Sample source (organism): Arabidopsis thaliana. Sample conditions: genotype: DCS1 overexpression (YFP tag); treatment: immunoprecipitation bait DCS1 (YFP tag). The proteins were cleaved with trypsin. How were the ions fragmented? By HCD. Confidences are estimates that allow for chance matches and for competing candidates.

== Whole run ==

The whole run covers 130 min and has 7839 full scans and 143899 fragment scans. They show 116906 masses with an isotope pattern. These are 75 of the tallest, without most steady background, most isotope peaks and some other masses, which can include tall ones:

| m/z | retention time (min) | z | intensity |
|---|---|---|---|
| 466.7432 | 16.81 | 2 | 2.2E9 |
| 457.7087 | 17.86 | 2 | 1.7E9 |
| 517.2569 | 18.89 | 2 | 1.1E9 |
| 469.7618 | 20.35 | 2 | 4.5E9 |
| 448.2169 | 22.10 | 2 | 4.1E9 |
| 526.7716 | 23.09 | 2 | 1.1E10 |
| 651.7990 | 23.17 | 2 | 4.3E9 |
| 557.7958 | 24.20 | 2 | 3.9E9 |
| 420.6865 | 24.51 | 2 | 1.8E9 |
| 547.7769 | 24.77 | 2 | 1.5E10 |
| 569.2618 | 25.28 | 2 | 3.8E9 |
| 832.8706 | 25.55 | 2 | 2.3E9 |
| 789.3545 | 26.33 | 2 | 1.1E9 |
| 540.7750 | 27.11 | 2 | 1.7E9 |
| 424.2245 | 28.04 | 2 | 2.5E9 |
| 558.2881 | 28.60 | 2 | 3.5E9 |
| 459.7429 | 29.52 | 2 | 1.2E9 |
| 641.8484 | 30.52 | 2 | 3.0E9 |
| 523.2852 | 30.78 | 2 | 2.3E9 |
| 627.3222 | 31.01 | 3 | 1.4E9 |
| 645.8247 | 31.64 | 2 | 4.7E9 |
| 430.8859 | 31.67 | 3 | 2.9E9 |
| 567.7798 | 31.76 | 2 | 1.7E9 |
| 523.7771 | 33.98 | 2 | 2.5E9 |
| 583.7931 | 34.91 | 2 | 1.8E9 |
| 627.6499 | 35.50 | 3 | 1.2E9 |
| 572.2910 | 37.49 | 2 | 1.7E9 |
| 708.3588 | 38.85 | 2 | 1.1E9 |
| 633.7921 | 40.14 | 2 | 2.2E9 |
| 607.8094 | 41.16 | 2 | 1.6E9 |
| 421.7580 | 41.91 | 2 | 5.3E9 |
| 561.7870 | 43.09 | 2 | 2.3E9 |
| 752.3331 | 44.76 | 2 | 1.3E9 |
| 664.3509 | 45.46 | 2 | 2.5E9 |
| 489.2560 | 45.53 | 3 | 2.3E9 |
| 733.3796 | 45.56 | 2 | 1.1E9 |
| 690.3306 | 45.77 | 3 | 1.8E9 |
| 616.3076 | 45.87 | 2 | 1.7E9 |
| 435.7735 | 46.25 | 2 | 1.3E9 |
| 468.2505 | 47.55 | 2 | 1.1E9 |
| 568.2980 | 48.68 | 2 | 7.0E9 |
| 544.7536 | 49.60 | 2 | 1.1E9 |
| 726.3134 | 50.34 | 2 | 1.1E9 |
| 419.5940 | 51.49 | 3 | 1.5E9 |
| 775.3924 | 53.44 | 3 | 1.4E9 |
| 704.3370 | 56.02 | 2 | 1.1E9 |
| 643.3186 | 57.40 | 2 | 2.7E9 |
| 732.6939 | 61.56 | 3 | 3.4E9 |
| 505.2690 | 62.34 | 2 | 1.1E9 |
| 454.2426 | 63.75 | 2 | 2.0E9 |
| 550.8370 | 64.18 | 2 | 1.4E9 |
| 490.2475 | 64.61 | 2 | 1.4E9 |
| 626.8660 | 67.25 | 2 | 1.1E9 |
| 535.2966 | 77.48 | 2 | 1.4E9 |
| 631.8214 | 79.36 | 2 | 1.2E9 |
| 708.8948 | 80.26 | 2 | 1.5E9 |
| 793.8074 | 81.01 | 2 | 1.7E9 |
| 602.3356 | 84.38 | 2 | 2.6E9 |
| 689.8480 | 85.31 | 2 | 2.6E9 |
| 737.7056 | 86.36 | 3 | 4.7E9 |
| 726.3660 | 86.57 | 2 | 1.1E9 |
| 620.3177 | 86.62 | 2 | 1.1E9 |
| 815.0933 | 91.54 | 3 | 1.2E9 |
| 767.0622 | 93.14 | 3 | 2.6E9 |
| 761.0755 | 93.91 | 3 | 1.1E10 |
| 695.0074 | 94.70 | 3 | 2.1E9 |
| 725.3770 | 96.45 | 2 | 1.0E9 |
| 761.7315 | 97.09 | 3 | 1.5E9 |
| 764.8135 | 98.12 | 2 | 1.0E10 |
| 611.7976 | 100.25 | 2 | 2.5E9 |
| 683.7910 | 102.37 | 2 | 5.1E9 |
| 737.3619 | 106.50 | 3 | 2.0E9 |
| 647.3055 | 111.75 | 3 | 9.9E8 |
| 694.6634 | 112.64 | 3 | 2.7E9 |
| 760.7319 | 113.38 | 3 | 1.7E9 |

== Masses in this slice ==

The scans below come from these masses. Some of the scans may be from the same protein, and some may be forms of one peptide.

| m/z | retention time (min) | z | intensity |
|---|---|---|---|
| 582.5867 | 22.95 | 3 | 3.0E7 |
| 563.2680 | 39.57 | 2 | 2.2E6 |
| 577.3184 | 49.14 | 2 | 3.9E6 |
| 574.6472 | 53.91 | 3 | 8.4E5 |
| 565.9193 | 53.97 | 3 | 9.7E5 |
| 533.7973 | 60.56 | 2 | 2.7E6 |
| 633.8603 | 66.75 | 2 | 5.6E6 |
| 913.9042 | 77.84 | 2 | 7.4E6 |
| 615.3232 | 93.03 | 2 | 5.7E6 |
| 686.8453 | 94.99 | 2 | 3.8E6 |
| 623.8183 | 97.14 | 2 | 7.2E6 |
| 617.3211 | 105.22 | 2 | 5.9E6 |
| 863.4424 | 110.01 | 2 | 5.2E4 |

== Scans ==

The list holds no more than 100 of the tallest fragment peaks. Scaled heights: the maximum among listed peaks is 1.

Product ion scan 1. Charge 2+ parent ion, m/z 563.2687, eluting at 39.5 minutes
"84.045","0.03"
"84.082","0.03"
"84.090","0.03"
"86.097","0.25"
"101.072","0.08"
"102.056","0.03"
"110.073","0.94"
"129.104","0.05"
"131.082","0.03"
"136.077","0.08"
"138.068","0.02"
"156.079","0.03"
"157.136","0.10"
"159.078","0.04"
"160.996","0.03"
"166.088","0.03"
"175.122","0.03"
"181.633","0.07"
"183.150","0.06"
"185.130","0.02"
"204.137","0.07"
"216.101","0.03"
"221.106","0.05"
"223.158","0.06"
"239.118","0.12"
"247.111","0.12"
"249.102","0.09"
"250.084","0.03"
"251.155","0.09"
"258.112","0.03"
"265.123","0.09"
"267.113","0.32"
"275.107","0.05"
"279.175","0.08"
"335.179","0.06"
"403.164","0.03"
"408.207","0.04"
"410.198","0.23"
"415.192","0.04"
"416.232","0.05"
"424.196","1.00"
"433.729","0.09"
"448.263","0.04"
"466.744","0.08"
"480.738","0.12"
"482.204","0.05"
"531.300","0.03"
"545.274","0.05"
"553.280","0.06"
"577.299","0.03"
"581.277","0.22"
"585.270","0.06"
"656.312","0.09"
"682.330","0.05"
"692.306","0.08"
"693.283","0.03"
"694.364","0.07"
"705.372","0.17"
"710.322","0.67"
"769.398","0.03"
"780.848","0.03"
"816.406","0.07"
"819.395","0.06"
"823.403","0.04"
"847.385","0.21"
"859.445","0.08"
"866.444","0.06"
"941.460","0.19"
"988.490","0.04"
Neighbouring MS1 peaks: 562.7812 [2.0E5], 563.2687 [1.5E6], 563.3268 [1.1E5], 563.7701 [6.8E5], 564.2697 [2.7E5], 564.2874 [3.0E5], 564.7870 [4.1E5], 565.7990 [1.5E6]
Match: unknown

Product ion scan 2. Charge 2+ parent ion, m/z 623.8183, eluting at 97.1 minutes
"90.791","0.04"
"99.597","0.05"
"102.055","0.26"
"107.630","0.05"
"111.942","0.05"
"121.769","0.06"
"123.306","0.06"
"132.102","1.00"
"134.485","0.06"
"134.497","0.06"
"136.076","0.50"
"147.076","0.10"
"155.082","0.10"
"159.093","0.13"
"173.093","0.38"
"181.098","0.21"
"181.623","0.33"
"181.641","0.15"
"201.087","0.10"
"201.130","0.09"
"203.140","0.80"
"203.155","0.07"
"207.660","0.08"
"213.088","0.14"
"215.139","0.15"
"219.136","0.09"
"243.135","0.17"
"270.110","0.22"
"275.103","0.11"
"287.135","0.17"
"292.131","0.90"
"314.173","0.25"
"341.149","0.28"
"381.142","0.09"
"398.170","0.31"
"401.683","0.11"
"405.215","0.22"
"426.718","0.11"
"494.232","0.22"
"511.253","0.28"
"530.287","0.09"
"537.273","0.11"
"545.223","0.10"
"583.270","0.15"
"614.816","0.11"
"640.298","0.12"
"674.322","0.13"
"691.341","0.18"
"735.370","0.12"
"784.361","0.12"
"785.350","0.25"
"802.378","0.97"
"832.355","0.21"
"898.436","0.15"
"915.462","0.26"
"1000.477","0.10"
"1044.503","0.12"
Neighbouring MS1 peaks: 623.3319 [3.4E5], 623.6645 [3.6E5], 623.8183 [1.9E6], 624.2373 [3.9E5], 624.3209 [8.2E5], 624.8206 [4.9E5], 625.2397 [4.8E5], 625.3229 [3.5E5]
Match: YQIGPDQIEAL
Probability: 0.99
Protein: Eukaryotic translation initiation factor 3 subunit E (TIF3E1, Q9C5Z3)
Ions assigned: 102.055 = immonium E | 132.102 = y1 | 136.076 = immonium Y | 155.082 = internal GP | 173.093 = internal EA-CO | 201.087 = internal EA | 203.140 = y2 | 213.088 = internal PD | 215.139 = internal IE-CO | 243.135 = internal IE | 270.110 = internal GPD | 275.103 = b2-NH3 | 292.131 = b2 | 314.173 = y3-H2O | 341.149 = internal PDQ | 398.170 = internal GPDQ | 405.215 = b3 | 614.816 = precursor-H2O^2+ | 674.322 = b6 | 784.361 = b7-H2O | 785.350 = b7-NH3 | 802.378 = b7 | 898.436 = b8-NH3 | 915.462 = b8 | 1044.503 = b9

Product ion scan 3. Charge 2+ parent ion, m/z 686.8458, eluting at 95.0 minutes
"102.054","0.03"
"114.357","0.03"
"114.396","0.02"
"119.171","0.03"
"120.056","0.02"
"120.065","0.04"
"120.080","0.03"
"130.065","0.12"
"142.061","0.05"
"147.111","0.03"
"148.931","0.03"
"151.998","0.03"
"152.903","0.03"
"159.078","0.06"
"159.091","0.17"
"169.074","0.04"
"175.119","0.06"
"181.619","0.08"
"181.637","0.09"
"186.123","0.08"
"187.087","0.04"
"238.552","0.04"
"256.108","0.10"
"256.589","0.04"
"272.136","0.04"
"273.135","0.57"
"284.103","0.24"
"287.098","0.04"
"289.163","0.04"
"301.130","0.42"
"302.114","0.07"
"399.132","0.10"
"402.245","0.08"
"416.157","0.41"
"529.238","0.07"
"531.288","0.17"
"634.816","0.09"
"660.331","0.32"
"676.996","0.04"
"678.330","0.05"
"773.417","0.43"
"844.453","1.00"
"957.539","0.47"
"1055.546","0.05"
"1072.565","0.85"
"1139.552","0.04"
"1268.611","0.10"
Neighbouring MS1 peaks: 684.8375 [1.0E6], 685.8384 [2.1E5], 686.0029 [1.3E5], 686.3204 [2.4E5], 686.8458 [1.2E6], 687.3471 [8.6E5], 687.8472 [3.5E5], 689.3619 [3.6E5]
Match: NWDIALEELNR
Probability: 0.99
Protein: Eukaryotic translation initiation factor 3 subunit E (TIF3E1, Q9C5Z3)
Ions assigned: 102.054 = immonium E | 159.091 = immonium W | 175.119 = y1 | 272.136 = y2-NH3 | 273.135 = a2 | 284.103 = b2-NH3 | 289.163 = y2 | 301.130 = b2 | 302.114 = internal WD | 399.132 = b3-NH3 | 402.245 = y3 | 416.157 = b3 | 529.238 = b4 | 531.288 = y4 | 660.331 = y5 | 678.330 = precursor-NH3^2+ | 773.417 = y6 | 844.453 = y7 | 957.539 = y8 | 1055.546 = y9-NH3 | 1072.565 = y9

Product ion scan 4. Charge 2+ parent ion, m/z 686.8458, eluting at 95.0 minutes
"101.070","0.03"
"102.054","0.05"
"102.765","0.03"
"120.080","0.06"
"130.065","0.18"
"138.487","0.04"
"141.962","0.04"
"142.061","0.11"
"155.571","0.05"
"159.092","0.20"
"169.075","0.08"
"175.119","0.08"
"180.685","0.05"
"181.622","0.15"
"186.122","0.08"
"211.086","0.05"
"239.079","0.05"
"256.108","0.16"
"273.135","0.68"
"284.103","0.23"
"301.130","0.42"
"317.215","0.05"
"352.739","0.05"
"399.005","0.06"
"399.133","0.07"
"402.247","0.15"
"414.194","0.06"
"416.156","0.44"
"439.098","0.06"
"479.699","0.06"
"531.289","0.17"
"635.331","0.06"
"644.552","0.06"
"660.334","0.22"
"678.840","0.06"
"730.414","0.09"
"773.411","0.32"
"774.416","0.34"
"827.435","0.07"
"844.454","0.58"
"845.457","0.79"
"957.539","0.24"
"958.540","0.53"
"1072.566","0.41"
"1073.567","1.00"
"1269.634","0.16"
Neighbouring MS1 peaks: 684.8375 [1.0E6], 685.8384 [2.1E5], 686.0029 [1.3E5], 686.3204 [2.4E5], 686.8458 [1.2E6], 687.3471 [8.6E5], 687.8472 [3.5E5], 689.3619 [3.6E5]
The same precursor as scan 3 and at about the same time. Shared peaks include scan 3's y1, y3, y4, y5, y6, y7, y8 and y9.
Match: NWDIALEELNR
Probability: 0.99
Protein: Eukaryotic translation initiation factor 3 subunit E (TIF3E1, Q9C5Z3)
Ions assigned: 102.054 = immonium E | 159.092 = immonium W | 175.119 = y1 | 273.135 = a2 | 284.103 = b2-NH3 | 301.130 = b2 | 399.133 = b3-NH3 | 402.247 = y3 | 416.156 = b3 | 531.289 = y4 | 660.334 = y5 | 773.411 = y6 | 827.435 = y7-NH3 | 844.454 = y7 | 957.539 = y8 | 1072.566 = y9

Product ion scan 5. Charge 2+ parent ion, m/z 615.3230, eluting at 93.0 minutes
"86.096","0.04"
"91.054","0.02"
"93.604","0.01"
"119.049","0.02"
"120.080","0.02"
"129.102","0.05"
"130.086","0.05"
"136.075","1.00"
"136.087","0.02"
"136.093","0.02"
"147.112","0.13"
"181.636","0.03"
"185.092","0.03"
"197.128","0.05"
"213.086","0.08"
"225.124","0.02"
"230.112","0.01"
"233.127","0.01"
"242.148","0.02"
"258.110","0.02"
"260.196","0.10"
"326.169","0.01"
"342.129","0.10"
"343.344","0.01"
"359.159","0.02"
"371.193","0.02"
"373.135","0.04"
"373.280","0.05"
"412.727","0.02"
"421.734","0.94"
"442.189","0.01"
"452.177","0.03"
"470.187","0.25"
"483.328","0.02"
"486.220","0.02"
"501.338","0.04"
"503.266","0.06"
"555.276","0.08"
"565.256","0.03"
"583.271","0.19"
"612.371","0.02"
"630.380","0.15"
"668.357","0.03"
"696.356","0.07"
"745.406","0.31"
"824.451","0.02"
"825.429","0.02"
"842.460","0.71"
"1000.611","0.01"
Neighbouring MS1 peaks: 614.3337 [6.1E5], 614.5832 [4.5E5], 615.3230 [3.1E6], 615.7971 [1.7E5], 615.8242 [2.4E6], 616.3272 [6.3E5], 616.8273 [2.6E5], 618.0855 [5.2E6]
Match: (-17.03)-QLYPDEQILK
Probability: 0.99
Protein: Eukaryotic translation initiation factor 3 subunit E (TIF3E1, Q9C5Z3)
Ions assigned: 86.096 = immonium L/I | 129.102 = y1-H2O | 130.086 = y1-NH3 | 136.075 = immonium Y | 147.112 = y1 | 185.092 = internal PD-CO | 197.128 = a2 | 213.086 = internal PD | 225.124 = b2 | 230.112 = internal EQ-CO | 242.148 = internal QI | 258.110 = internal EQ | 260.196 = y2 | 342.129 = internal PDE | 371.193 = internal EQI | 373.135 = internal DEQ | 373.280 = y3 | 412.727 = y7-H2O^2+ | 421.734 = y7^2+ | 470.187 = internal PDEQ | 483.328 = y4-H2O | 486.220 = internal DEQI | 501.338 = y4 | 503.266 = y8^2+ | 583.271 = internal PDEQI | 612.371 = y5-H2O | 630.380 = y5 | 696.356 = internal PDEQIL | 745.406 = y6 | 824.451 = y7-H2O | 825.429 = y7-NH3 | 842.460 = y7

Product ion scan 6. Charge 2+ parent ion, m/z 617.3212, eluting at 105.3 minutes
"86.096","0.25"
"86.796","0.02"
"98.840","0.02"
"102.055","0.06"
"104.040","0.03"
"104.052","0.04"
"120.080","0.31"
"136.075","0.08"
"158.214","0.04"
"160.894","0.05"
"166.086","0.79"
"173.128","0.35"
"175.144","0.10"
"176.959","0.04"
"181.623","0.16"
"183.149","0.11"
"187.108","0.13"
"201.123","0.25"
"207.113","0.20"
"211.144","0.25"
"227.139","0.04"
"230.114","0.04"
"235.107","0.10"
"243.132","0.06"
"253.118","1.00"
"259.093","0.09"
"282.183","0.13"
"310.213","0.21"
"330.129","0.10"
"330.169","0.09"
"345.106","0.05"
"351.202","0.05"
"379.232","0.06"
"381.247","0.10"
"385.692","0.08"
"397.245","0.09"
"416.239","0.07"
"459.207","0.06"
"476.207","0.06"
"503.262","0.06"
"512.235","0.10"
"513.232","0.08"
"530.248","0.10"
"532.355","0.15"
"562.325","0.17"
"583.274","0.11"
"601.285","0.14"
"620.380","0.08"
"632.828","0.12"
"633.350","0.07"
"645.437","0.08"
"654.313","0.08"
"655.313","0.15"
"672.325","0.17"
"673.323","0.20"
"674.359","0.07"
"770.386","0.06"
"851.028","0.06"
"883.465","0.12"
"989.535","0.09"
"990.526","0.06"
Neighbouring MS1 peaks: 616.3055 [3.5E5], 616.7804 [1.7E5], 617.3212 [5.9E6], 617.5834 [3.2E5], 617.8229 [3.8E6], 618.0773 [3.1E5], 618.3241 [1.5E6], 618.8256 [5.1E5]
Match: SLEEAAAPLVSF
Probability: 0.99
Protein: Eukaryotic translation initiation factor 3 subunit E (TIF3E1, Q9C5Z3)
Ions assigned: 86.096 = immonium L/I | 102.055 = immonium E | 120.080 = immonium F | 166.086 = y1 | 173.128 = a2 | 183.149 = internal PL-CO | 187.108 = internal VS | 201.123 = b2 | 211.144 = internal PL | 235.107 = y2-H2O | 243.132 = internal LE | 253.118 = y2 | 259.093 = internal EE | 282.183 = internal APL | 310.213 = internal PLV | 330.129 = internal EEA | 330.169 = b3 | 381.247 = internal APLV | 397.245 = internal PLVS | 459.207 = b4 | 512.235 = b5-H2O | 530.248 = b5 | 562.325 = y5 | 583.274 = b6-H2O | 601.285 = b6 | 633.350 = y6 | 654.313 = b7-H2O | 672.325 = b7

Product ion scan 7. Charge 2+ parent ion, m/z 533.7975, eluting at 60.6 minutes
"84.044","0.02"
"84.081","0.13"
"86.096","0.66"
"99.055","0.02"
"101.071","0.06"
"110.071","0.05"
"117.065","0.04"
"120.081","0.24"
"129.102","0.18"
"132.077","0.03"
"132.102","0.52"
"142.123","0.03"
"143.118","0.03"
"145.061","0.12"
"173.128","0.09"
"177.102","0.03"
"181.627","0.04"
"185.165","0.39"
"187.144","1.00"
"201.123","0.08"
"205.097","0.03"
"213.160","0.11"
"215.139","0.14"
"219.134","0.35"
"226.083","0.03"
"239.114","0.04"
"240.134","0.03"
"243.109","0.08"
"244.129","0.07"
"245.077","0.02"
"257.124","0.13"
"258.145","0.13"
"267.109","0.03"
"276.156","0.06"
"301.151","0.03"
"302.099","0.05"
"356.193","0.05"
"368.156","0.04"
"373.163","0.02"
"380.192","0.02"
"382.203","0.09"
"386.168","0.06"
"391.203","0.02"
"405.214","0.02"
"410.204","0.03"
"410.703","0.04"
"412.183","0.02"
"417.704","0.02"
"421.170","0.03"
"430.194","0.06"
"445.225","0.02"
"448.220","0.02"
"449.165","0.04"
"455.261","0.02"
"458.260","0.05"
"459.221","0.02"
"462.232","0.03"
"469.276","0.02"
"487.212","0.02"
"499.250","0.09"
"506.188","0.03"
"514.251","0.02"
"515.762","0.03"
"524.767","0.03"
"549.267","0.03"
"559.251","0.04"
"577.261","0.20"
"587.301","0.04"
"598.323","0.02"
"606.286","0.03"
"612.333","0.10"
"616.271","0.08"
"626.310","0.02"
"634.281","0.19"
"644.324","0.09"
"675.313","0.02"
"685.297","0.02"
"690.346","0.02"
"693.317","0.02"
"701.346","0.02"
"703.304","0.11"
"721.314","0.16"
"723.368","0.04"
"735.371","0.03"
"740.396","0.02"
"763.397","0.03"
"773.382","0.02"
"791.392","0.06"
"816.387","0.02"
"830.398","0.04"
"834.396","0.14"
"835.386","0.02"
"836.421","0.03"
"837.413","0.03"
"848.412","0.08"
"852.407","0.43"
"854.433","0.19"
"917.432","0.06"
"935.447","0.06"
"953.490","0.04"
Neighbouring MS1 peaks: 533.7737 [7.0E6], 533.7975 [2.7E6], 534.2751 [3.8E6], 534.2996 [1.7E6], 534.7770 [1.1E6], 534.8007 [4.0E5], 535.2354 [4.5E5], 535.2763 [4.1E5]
Match: LVNQLLEHT
Probability: 0.98
Protein: Eukaryotic translation initiation factor 3 subunit E (TIF3E1, Q9C5Z3)
Ions assigned: 84.044 = immonium E-H2O | 86.096 = immonium L/I | 101.071 = immonium Q | 110.071 = immonium H | 185.165 = a2 | 213.160 = b2 | 239.114 = y2-H2O | 257.124 = y2 | 356.193 = internal NQL | 368.156 = y3-H2O | 380.192 = internal LEH | 386.168 = y3 | 455.261 = b4 | 469.276 = internal NQLL | 499.250 = y4 | 612.333 = y5 | 723.368 = y6-NH3 | 740.396 = y6 | 836.421 = y7-H2O | 837.413 = y7-NH3 | 854.433 = y7

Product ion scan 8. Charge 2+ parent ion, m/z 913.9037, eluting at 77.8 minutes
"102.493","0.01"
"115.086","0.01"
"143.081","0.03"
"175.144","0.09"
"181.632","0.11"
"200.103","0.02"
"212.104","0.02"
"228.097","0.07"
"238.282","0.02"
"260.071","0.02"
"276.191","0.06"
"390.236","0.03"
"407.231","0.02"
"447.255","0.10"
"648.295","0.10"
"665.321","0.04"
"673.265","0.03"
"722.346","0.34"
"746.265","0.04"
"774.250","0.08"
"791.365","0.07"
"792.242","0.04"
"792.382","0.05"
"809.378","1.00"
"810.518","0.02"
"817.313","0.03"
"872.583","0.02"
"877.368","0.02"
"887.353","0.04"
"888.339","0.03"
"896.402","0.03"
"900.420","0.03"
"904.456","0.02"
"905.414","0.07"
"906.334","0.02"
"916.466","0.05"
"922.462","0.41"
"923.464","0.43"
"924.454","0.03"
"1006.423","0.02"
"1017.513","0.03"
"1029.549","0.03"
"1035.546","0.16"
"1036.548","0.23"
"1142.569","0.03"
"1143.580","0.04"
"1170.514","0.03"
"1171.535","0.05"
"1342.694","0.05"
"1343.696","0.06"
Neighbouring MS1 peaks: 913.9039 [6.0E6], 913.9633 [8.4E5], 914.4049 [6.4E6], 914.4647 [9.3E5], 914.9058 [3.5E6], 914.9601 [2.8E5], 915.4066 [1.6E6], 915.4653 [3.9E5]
Match: no confident match

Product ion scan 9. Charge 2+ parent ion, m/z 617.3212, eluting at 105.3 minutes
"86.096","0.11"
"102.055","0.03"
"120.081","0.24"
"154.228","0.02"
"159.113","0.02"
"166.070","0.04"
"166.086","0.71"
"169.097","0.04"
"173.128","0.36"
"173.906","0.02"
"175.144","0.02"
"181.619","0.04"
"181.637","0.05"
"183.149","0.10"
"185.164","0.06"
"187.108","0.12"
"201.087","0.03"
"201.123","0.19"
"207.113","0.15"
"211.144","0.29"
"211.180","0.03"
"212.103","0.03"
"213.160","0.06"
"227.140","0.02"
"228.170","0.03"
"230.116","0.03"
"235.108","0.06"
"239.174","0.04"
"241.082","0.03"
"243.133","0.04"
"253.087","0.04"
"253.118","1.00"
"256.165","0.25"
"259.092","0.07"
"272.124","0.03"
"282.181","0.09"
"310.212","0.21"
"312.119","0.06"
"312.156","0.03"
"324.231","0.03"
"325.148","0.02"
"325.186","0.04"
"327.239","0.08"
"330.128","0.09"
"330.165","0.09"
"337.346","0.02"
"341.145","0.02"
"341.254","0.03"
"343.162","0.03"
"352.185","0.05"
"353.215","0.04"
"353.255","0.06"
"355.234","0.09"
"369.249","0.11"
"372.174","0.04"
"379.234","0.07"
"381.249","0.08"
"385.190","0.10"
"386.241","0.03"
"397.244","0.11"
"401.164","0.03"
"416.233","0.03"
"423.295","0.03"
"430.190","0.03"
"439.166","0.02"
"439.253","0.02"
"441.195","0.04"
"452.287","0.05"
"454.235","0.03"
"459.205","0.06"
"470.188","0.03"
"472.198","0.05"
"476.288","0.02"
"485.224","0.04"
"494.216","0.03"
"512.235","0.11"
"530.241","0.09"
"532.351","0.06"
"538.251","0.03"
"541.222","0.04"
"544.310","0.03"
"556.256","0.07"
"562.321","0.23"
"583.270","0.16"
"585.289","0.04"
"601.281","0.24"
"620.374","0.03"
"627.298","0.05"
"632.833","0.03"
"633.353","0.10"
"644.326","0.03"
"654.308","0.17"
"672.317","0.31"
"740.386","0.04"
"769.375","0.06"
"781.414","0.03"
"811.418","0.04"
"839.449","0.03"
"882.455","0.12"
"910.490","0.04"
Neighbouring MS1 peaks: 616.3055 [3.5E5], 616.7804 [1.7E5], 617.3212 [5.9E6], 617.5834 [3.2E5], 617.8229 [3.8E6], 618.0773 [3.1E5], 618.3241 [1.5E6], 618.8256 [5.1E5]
Same precursor as scan 6 and at about the same time. Shared peaks include scan 6's b4, b5, b6, b7, y1, y2, y5 and y6.
Match: SLEEAAAPLVSF
Probability: 0.99
Protein: Eukaryotic translation initiation factor 3 subunit E (TIF3E1, Q9C5Z3)
Ions assigned: 86.096 = immonium L/I | 102.055 = immonium E | 120.081 = immonium F | 159.113 = internal VS-CO | 166.086 = y1 | 169.097 = internal AP | 173.128 = a2 | 183.149 = internal PL-CO | 185.164 = internal LV-CO | 187.108 = internal VS | 201.087 = internal EA | 201.123 = b2 | 211.144 = internal PL | 213.160 = internal LV | 235.108 = y2-H2O | 241.082 = internal EE-H2O | 243.133 = internal LE | 253.118 = y2 | 259.092 = internal EE | 272.124 = internal EAA | 282.181 = internal APL | 310.212 = internal PLV | 312.119 = internal EEA-H2O | 312.156 = b3-H2O | 330.128 = internal EEA | 330.165 = b3 | 343.162 = internal EAAA | 352.185 = y3 | 353.215 = internal AAPL | 372.174 = internal LEE | 381.249 = internal APLV | 397.244 = internal PLVS | 401.164 = internal EEAA | 441.195 = b4-H2O | 459.205 = b4 | 512.235 = b5-H2O | 530.241 = b5 | 544.310 = y5-H2O | 562.321 = y5 | 583.270 = b6-H2O | 601.281 = b6 | 633.353 = y6 | 644.326 = a7 | 654.308 = b7-H2O | 672.317 = b7 | 769.375 = b8 | 882.455 = b9

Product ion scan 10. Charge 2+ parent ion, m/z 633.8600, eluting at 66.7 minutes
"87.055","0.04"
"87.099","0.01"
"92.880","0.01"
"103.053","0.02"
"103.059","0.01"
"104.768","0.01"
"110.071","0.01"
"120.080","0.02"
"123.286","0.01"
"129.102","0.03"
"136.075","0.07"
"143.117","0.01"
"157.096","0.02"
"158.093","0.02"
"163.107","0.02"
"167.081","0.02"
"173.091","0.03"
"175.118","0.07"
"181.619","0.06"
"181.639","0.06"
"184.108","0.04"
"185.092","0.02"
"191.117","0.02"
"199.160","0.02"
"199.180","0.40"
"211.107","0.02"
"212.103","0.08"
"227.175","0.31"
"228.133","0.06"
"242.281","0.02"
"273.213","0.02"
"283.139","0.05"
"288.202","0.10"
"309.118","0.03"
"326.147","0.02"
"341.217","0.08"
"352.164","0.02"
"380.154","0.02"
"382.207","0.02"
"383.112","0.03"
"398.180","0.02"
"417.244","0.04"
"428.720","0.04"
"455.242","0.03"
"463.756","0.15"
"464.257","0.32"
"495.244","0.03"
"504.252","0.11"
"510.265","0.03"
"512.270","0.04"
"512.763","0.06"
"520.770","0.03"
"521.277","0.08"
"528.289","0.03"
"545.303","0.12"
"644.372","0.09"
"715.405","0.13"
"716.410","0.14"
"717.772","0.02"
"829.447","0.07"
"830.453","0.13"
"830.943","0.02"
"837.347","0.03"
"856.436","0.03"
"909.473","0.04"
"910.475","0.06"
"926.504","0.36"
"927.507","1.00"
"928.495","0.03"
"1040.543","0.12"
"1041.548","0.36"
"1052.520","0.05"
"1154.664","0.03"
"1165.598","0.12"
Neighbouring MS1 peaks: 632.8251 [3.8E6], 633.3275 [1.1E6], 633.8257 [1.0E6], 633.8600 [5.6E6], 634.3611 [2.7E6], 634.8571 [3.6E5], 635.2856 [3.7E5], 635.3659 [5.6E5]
Match: LLNPNAVQELR
Probability: 0.99
Protein: Eukaryotic translation initiation factor 3 subunit E (TIF3E1, Q9C5Z3)
Ions assigned: 87.055 = immonium N | 158.093 = y1-NH3 | 175.118 = y1 | 199.180 = a2 | 227.175 = b2 | 283.139 = internal PNA | 288.202 = y2 | 326.147 = internal NPN | 341.217 = b3 | 382.207 = internal PNAV | 417.244 = y3 | 455.242 = y8-NH3^2+ | 463.756 = y8^2+ | 510.265 = internal PNAVQ | 520.770 = y9^2+ | 545.303 = y4 | 644.372 = y5 | 715.405 = y6 | 829.447 = y7 | 909.473 = y8-NH3 | 926.504 = y8 | 1040.543 = y9

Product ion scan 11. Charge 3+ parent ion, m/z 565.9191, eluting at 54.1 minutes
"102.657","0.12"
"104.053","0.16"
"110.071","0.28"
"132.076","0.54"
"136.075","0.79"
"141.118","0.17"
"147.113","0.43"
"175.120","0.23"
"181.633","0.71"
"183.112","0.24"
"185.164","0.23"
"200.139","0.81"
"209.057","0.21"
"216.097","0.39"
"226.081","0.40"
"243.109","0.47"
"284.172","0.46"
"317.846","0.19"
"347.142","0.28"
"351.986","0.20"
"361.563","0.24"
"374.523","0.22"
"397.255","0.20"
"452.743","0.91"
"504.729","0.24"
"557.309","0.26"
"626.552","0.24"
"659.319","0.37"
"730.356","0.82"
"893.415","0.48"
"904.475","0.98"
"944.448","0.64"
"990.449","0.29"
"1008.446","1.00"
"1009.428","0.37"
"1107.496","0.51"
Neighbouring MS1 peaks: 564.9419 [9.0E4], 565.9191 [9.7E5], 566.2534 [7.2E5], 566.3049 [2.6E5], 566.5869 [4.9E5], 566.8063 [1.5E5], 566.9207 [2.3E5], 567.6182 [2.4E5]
Match: NQTNMVDYAM(+15.99)DIHK
Probability: 0.99
Protein: Eukaryotic translation initiation factor 3 subunit E (TIF3E1, Q9C5Z3)
Ions assigned: 104.053 = immonium M | 110.071 = immonium H | 136.075 = immonium Y | 147.113 = y1 | 216.097 = internal TN | 226.081 = b2-NH3 | 243.109 = b2 | 284.172 = y2 | 397.255 = y3 | 504.729 = y8^2+ | 659.319 = y5 | 730.356 = y6 | 893.415 = y7 | 944.448 = y8-CH4SO | 1008.446 = y8

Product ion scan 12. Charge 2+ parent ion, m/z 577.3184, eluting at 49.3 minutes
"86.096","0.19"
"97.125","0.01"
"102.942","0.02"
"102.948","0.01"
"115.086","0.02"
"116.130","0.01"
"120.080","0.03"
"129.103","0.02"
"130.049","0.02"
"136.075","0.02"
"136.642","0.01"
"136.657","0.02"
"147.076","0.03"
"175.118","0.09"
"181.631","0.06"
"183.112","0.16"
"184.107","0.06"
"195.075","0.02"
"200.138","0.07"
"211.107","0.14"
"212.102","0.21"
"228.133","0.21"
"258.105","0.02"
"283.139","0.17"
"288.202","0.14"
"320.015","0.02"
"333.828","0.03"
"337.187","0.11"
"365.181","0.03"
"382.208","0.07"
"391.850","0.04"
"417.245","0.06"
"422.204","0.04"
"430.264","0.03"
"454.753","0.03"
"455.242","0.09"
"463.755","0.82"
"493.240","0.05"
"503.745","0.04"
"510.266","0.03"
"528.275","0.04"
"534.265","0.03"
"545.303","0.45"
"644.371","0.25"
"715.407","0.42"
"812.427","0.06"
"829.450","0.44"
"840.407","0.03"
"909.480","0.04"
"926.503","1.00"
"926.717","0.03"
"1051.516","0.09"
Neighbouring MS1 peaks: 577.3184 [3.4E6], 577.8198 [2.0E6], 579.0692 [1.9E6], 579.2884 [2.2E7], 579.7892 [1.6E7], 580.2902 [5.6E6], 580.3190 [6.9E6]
Against scan 10, this peptide measures about 113.08 Da lighter. Recurring here: scan 10's y2, y3, y4, y5, y6, y7, y8 and y8^2+. Shifted by that mass: that scan's b3 to 228.133 (b2 here).
Match: LNPNAVQELR
Probability: 0.99
Protein: Eukaryotic translation initiation factor 3 subunit E (TIF3E1, Q9C5Z3)
Ions assigned: 86.096 = immonium L/I | 175.118 = y1 | 184.107 = internal NP-CO | 200.138 = a2 | 211.107 = b2-NH3 | 212.102 = internal NP | 228.133 = b2 | 283.139 = internal PNA | 288.202 = y2 | 382.208 = internal PNAV | 417.245 = y3 | 422.204 = b4-NH3 | 454.753 = y8-H2O^2+ | 455.242 = y8-NH3^2+ | 463.755 = y8^2+ | 493.240 = b5-NH3 | 510.266 = b5 | 528.275 = y4-NH3 | 545.303 = y4 | 644.371 = y5 | 715.407 = y6 | 812.427 = y7-NH3 | 829.450 = y7 | 909.480 = y8-NH3 | 926.503 = y8

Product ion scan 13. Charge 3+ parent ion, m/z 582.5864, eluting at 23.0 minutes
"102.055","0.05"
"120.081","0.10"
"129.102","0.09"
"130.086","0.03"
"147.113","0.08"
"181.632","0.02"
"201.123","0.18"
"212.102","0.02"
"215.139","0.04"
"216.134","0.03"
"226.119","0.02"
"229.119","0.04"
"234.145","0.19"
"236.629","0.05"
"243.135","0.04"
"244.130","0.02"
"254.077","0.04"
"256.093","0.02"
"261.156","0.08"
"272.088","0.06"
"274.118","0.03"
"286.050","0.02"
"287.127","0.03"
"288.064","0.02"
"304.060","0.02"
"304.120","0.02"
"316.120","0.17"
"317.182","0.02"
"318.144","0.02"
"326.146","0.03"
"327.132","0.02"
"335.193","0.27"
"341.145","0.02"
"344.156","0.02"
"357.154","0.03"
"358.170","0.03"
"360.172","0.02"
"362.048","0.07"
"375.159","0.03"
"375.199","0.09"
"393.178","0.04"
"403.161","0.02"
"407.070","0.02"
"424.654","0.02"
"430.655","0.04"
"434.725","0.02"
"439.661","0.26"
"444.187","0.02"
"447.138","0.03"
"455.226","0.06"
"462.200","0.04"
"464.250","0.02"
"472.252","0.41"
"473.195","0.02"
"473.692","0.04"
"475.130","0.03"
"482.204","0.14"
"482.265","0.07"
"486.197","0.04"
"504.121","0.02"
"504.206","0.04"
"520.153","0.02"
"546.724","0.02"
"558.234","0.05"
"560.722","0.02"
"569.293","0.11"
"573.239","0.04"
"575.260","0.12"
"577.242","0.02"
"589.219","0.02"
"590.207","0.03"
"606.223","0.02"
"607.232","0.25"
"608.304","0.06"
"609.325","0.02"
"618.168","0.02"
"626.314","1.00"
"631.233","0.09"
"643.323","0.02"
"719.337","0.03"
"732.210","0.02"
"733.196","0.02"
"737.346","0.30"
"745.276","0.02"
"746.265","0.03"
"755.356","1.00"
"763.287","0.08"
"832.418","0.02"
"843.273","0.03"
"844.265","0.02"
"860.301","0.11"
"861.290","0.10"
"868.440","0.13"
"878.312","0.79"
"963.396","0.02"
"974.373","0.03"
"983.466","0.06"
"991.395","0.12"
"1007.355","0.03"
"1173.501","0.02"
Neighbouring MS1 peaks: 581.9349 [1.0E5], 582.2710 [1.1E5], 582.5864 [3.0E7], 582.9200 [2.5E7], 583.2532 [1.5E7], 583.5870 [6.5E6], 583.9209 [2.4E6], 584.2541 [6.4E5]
Match: no reliable match

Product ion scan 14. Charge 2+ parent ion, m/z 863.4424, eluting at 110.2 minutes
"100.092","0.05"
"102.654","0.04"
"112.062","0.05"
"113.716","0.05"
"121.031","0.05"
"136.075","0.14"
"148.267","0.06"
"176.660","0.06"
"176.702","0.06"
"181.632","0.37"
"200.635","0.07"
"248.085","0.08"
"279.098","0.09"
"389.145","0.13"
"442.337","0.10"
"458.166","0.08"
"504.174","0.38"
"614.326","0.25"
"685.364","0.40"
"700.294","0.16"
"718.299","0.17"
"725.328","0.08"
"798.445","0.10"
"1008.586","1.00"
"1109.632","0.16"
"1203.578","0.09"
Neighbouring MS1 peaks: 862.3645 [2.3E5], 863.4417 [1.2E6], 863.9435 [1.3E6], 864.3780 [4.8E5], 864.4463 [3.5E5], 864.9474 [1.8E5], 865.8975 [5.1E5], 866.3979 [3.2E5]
Match: (-17.03)-QNYDLTPLIAPNLDR
Probability: 0.99
Protein: Eukaryotic translation initiation factor 3 subunit E (TIF3E1, Q9C5Z3)
Ions assigned: 136.075 = immonium Y | 279.098 = internal YD | 389.145 = b3 | 504.174 = b4 | 614.326 = y5 | 685.364 = y6 | 700.294 = b6-H2O | 718.299 = b6 | 798.445 = y7 | 1008.586 = y9 | 1109.632 = y10

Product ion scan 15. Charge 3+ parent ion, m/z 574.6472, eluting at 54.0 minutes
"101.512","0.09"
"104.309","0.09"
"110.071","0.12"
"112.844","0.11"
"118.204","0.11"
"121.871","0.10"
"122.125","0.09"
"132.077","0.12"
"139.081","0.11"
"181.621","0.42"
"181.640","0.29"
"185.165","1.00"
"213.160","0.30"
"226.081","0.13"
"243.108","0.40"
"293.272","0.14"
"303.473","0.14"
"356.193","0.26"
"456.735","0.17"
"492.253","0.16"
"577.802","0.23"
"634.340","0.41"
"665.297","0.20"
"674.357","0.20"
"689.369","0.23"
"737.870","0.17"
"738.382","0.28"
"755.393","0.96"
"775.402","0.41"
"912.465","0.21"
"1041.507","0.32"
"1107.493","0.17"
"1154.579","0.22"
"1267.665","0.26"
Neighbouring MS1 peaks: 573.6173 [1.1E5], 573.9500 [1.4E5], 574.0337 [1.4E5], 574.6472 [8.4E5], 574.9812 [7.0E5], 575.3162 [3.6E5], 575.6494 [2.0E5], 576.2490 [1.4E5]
Against scan 7, this peptide measures about 655.34 Da heavier. The peaks in common include scan 7's b2. Moved by the same mass: scan 7's y2 to 912.465 (y8 here), y3 to 1041.507 (y9 here), y4 to 1154.579 (y10 here), y5 to 1267.665 (y11 here).
Match: LVNQLLEHTQAQATR
Probability: 0.99
Protein: Eukaryotic translation initiation factor 3 subunit E (TIF3E1, Q9C5Z3)
Ions assigned: 110.071 = immonium H | 185.165 = a2 | 213.160 = b2 | 243.108 = internal NQ | 356.193 = internal NQL | 456.735 = y8^2+ | 577.802 = y10^2+ | 634.340 = y11^2+ | 674.357 = y6 | 689.369 = y12-H2O^2+ | 755.393 = y13^2+ | 775.402 = y7 | 912.465 = y8 | 1041.507 = y9 | 1154.579 = y10 | 1267.665 = y11

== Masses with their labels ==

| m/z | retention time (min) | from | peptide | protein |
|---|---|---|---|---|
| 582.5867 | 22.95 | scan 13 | unknown | - |
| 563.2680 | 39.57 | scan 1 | unknown | - |
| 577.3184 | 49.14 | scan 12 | LNPNAVQELR | TIF3E1 |
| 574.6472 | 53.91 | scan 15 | LVNQLLEHTQAQATR | TIF3E1 |
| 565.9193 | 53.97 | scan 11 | NQTNMVDYAM(+15.99)DIHK | TIF3E1 |
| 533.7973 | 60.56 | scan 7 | LVNQLLEHT | TIF3E1 |
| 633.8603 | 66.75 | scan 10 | LLNPNAVQELR | TIF3E1 |
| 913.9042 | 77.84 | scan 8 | unknown | - |
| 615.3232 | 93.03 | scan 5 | (-17.03)-QLYPDEQILK | TIF3E1 |
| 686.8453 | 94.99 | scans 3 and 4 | NWDIALEELNR | TIF3E1 |
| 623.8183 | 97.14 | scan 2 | YQIGPDQIEAL | TIF3E1 |
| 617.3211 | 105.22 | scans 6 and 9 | SLEEAAAPLVSF | TIF3E1 |
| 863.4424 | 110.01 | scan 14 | (-17.03)-QNYDLTPLIAPNLDR | TIF3E1 |

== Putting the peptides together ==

- Scans 2, 3, 4, 5, 6, 7, 9, 10, 11, 12, 14 and 15: 10 peptides of Eukaryotic translation initiation factor 3 subunit E (TIF3E1, Q9C5Z3). These scans cover residues 6-20, 34-43, 50-63, 88-110, 124-134, 183-193 and 427-441 of its 441 residues.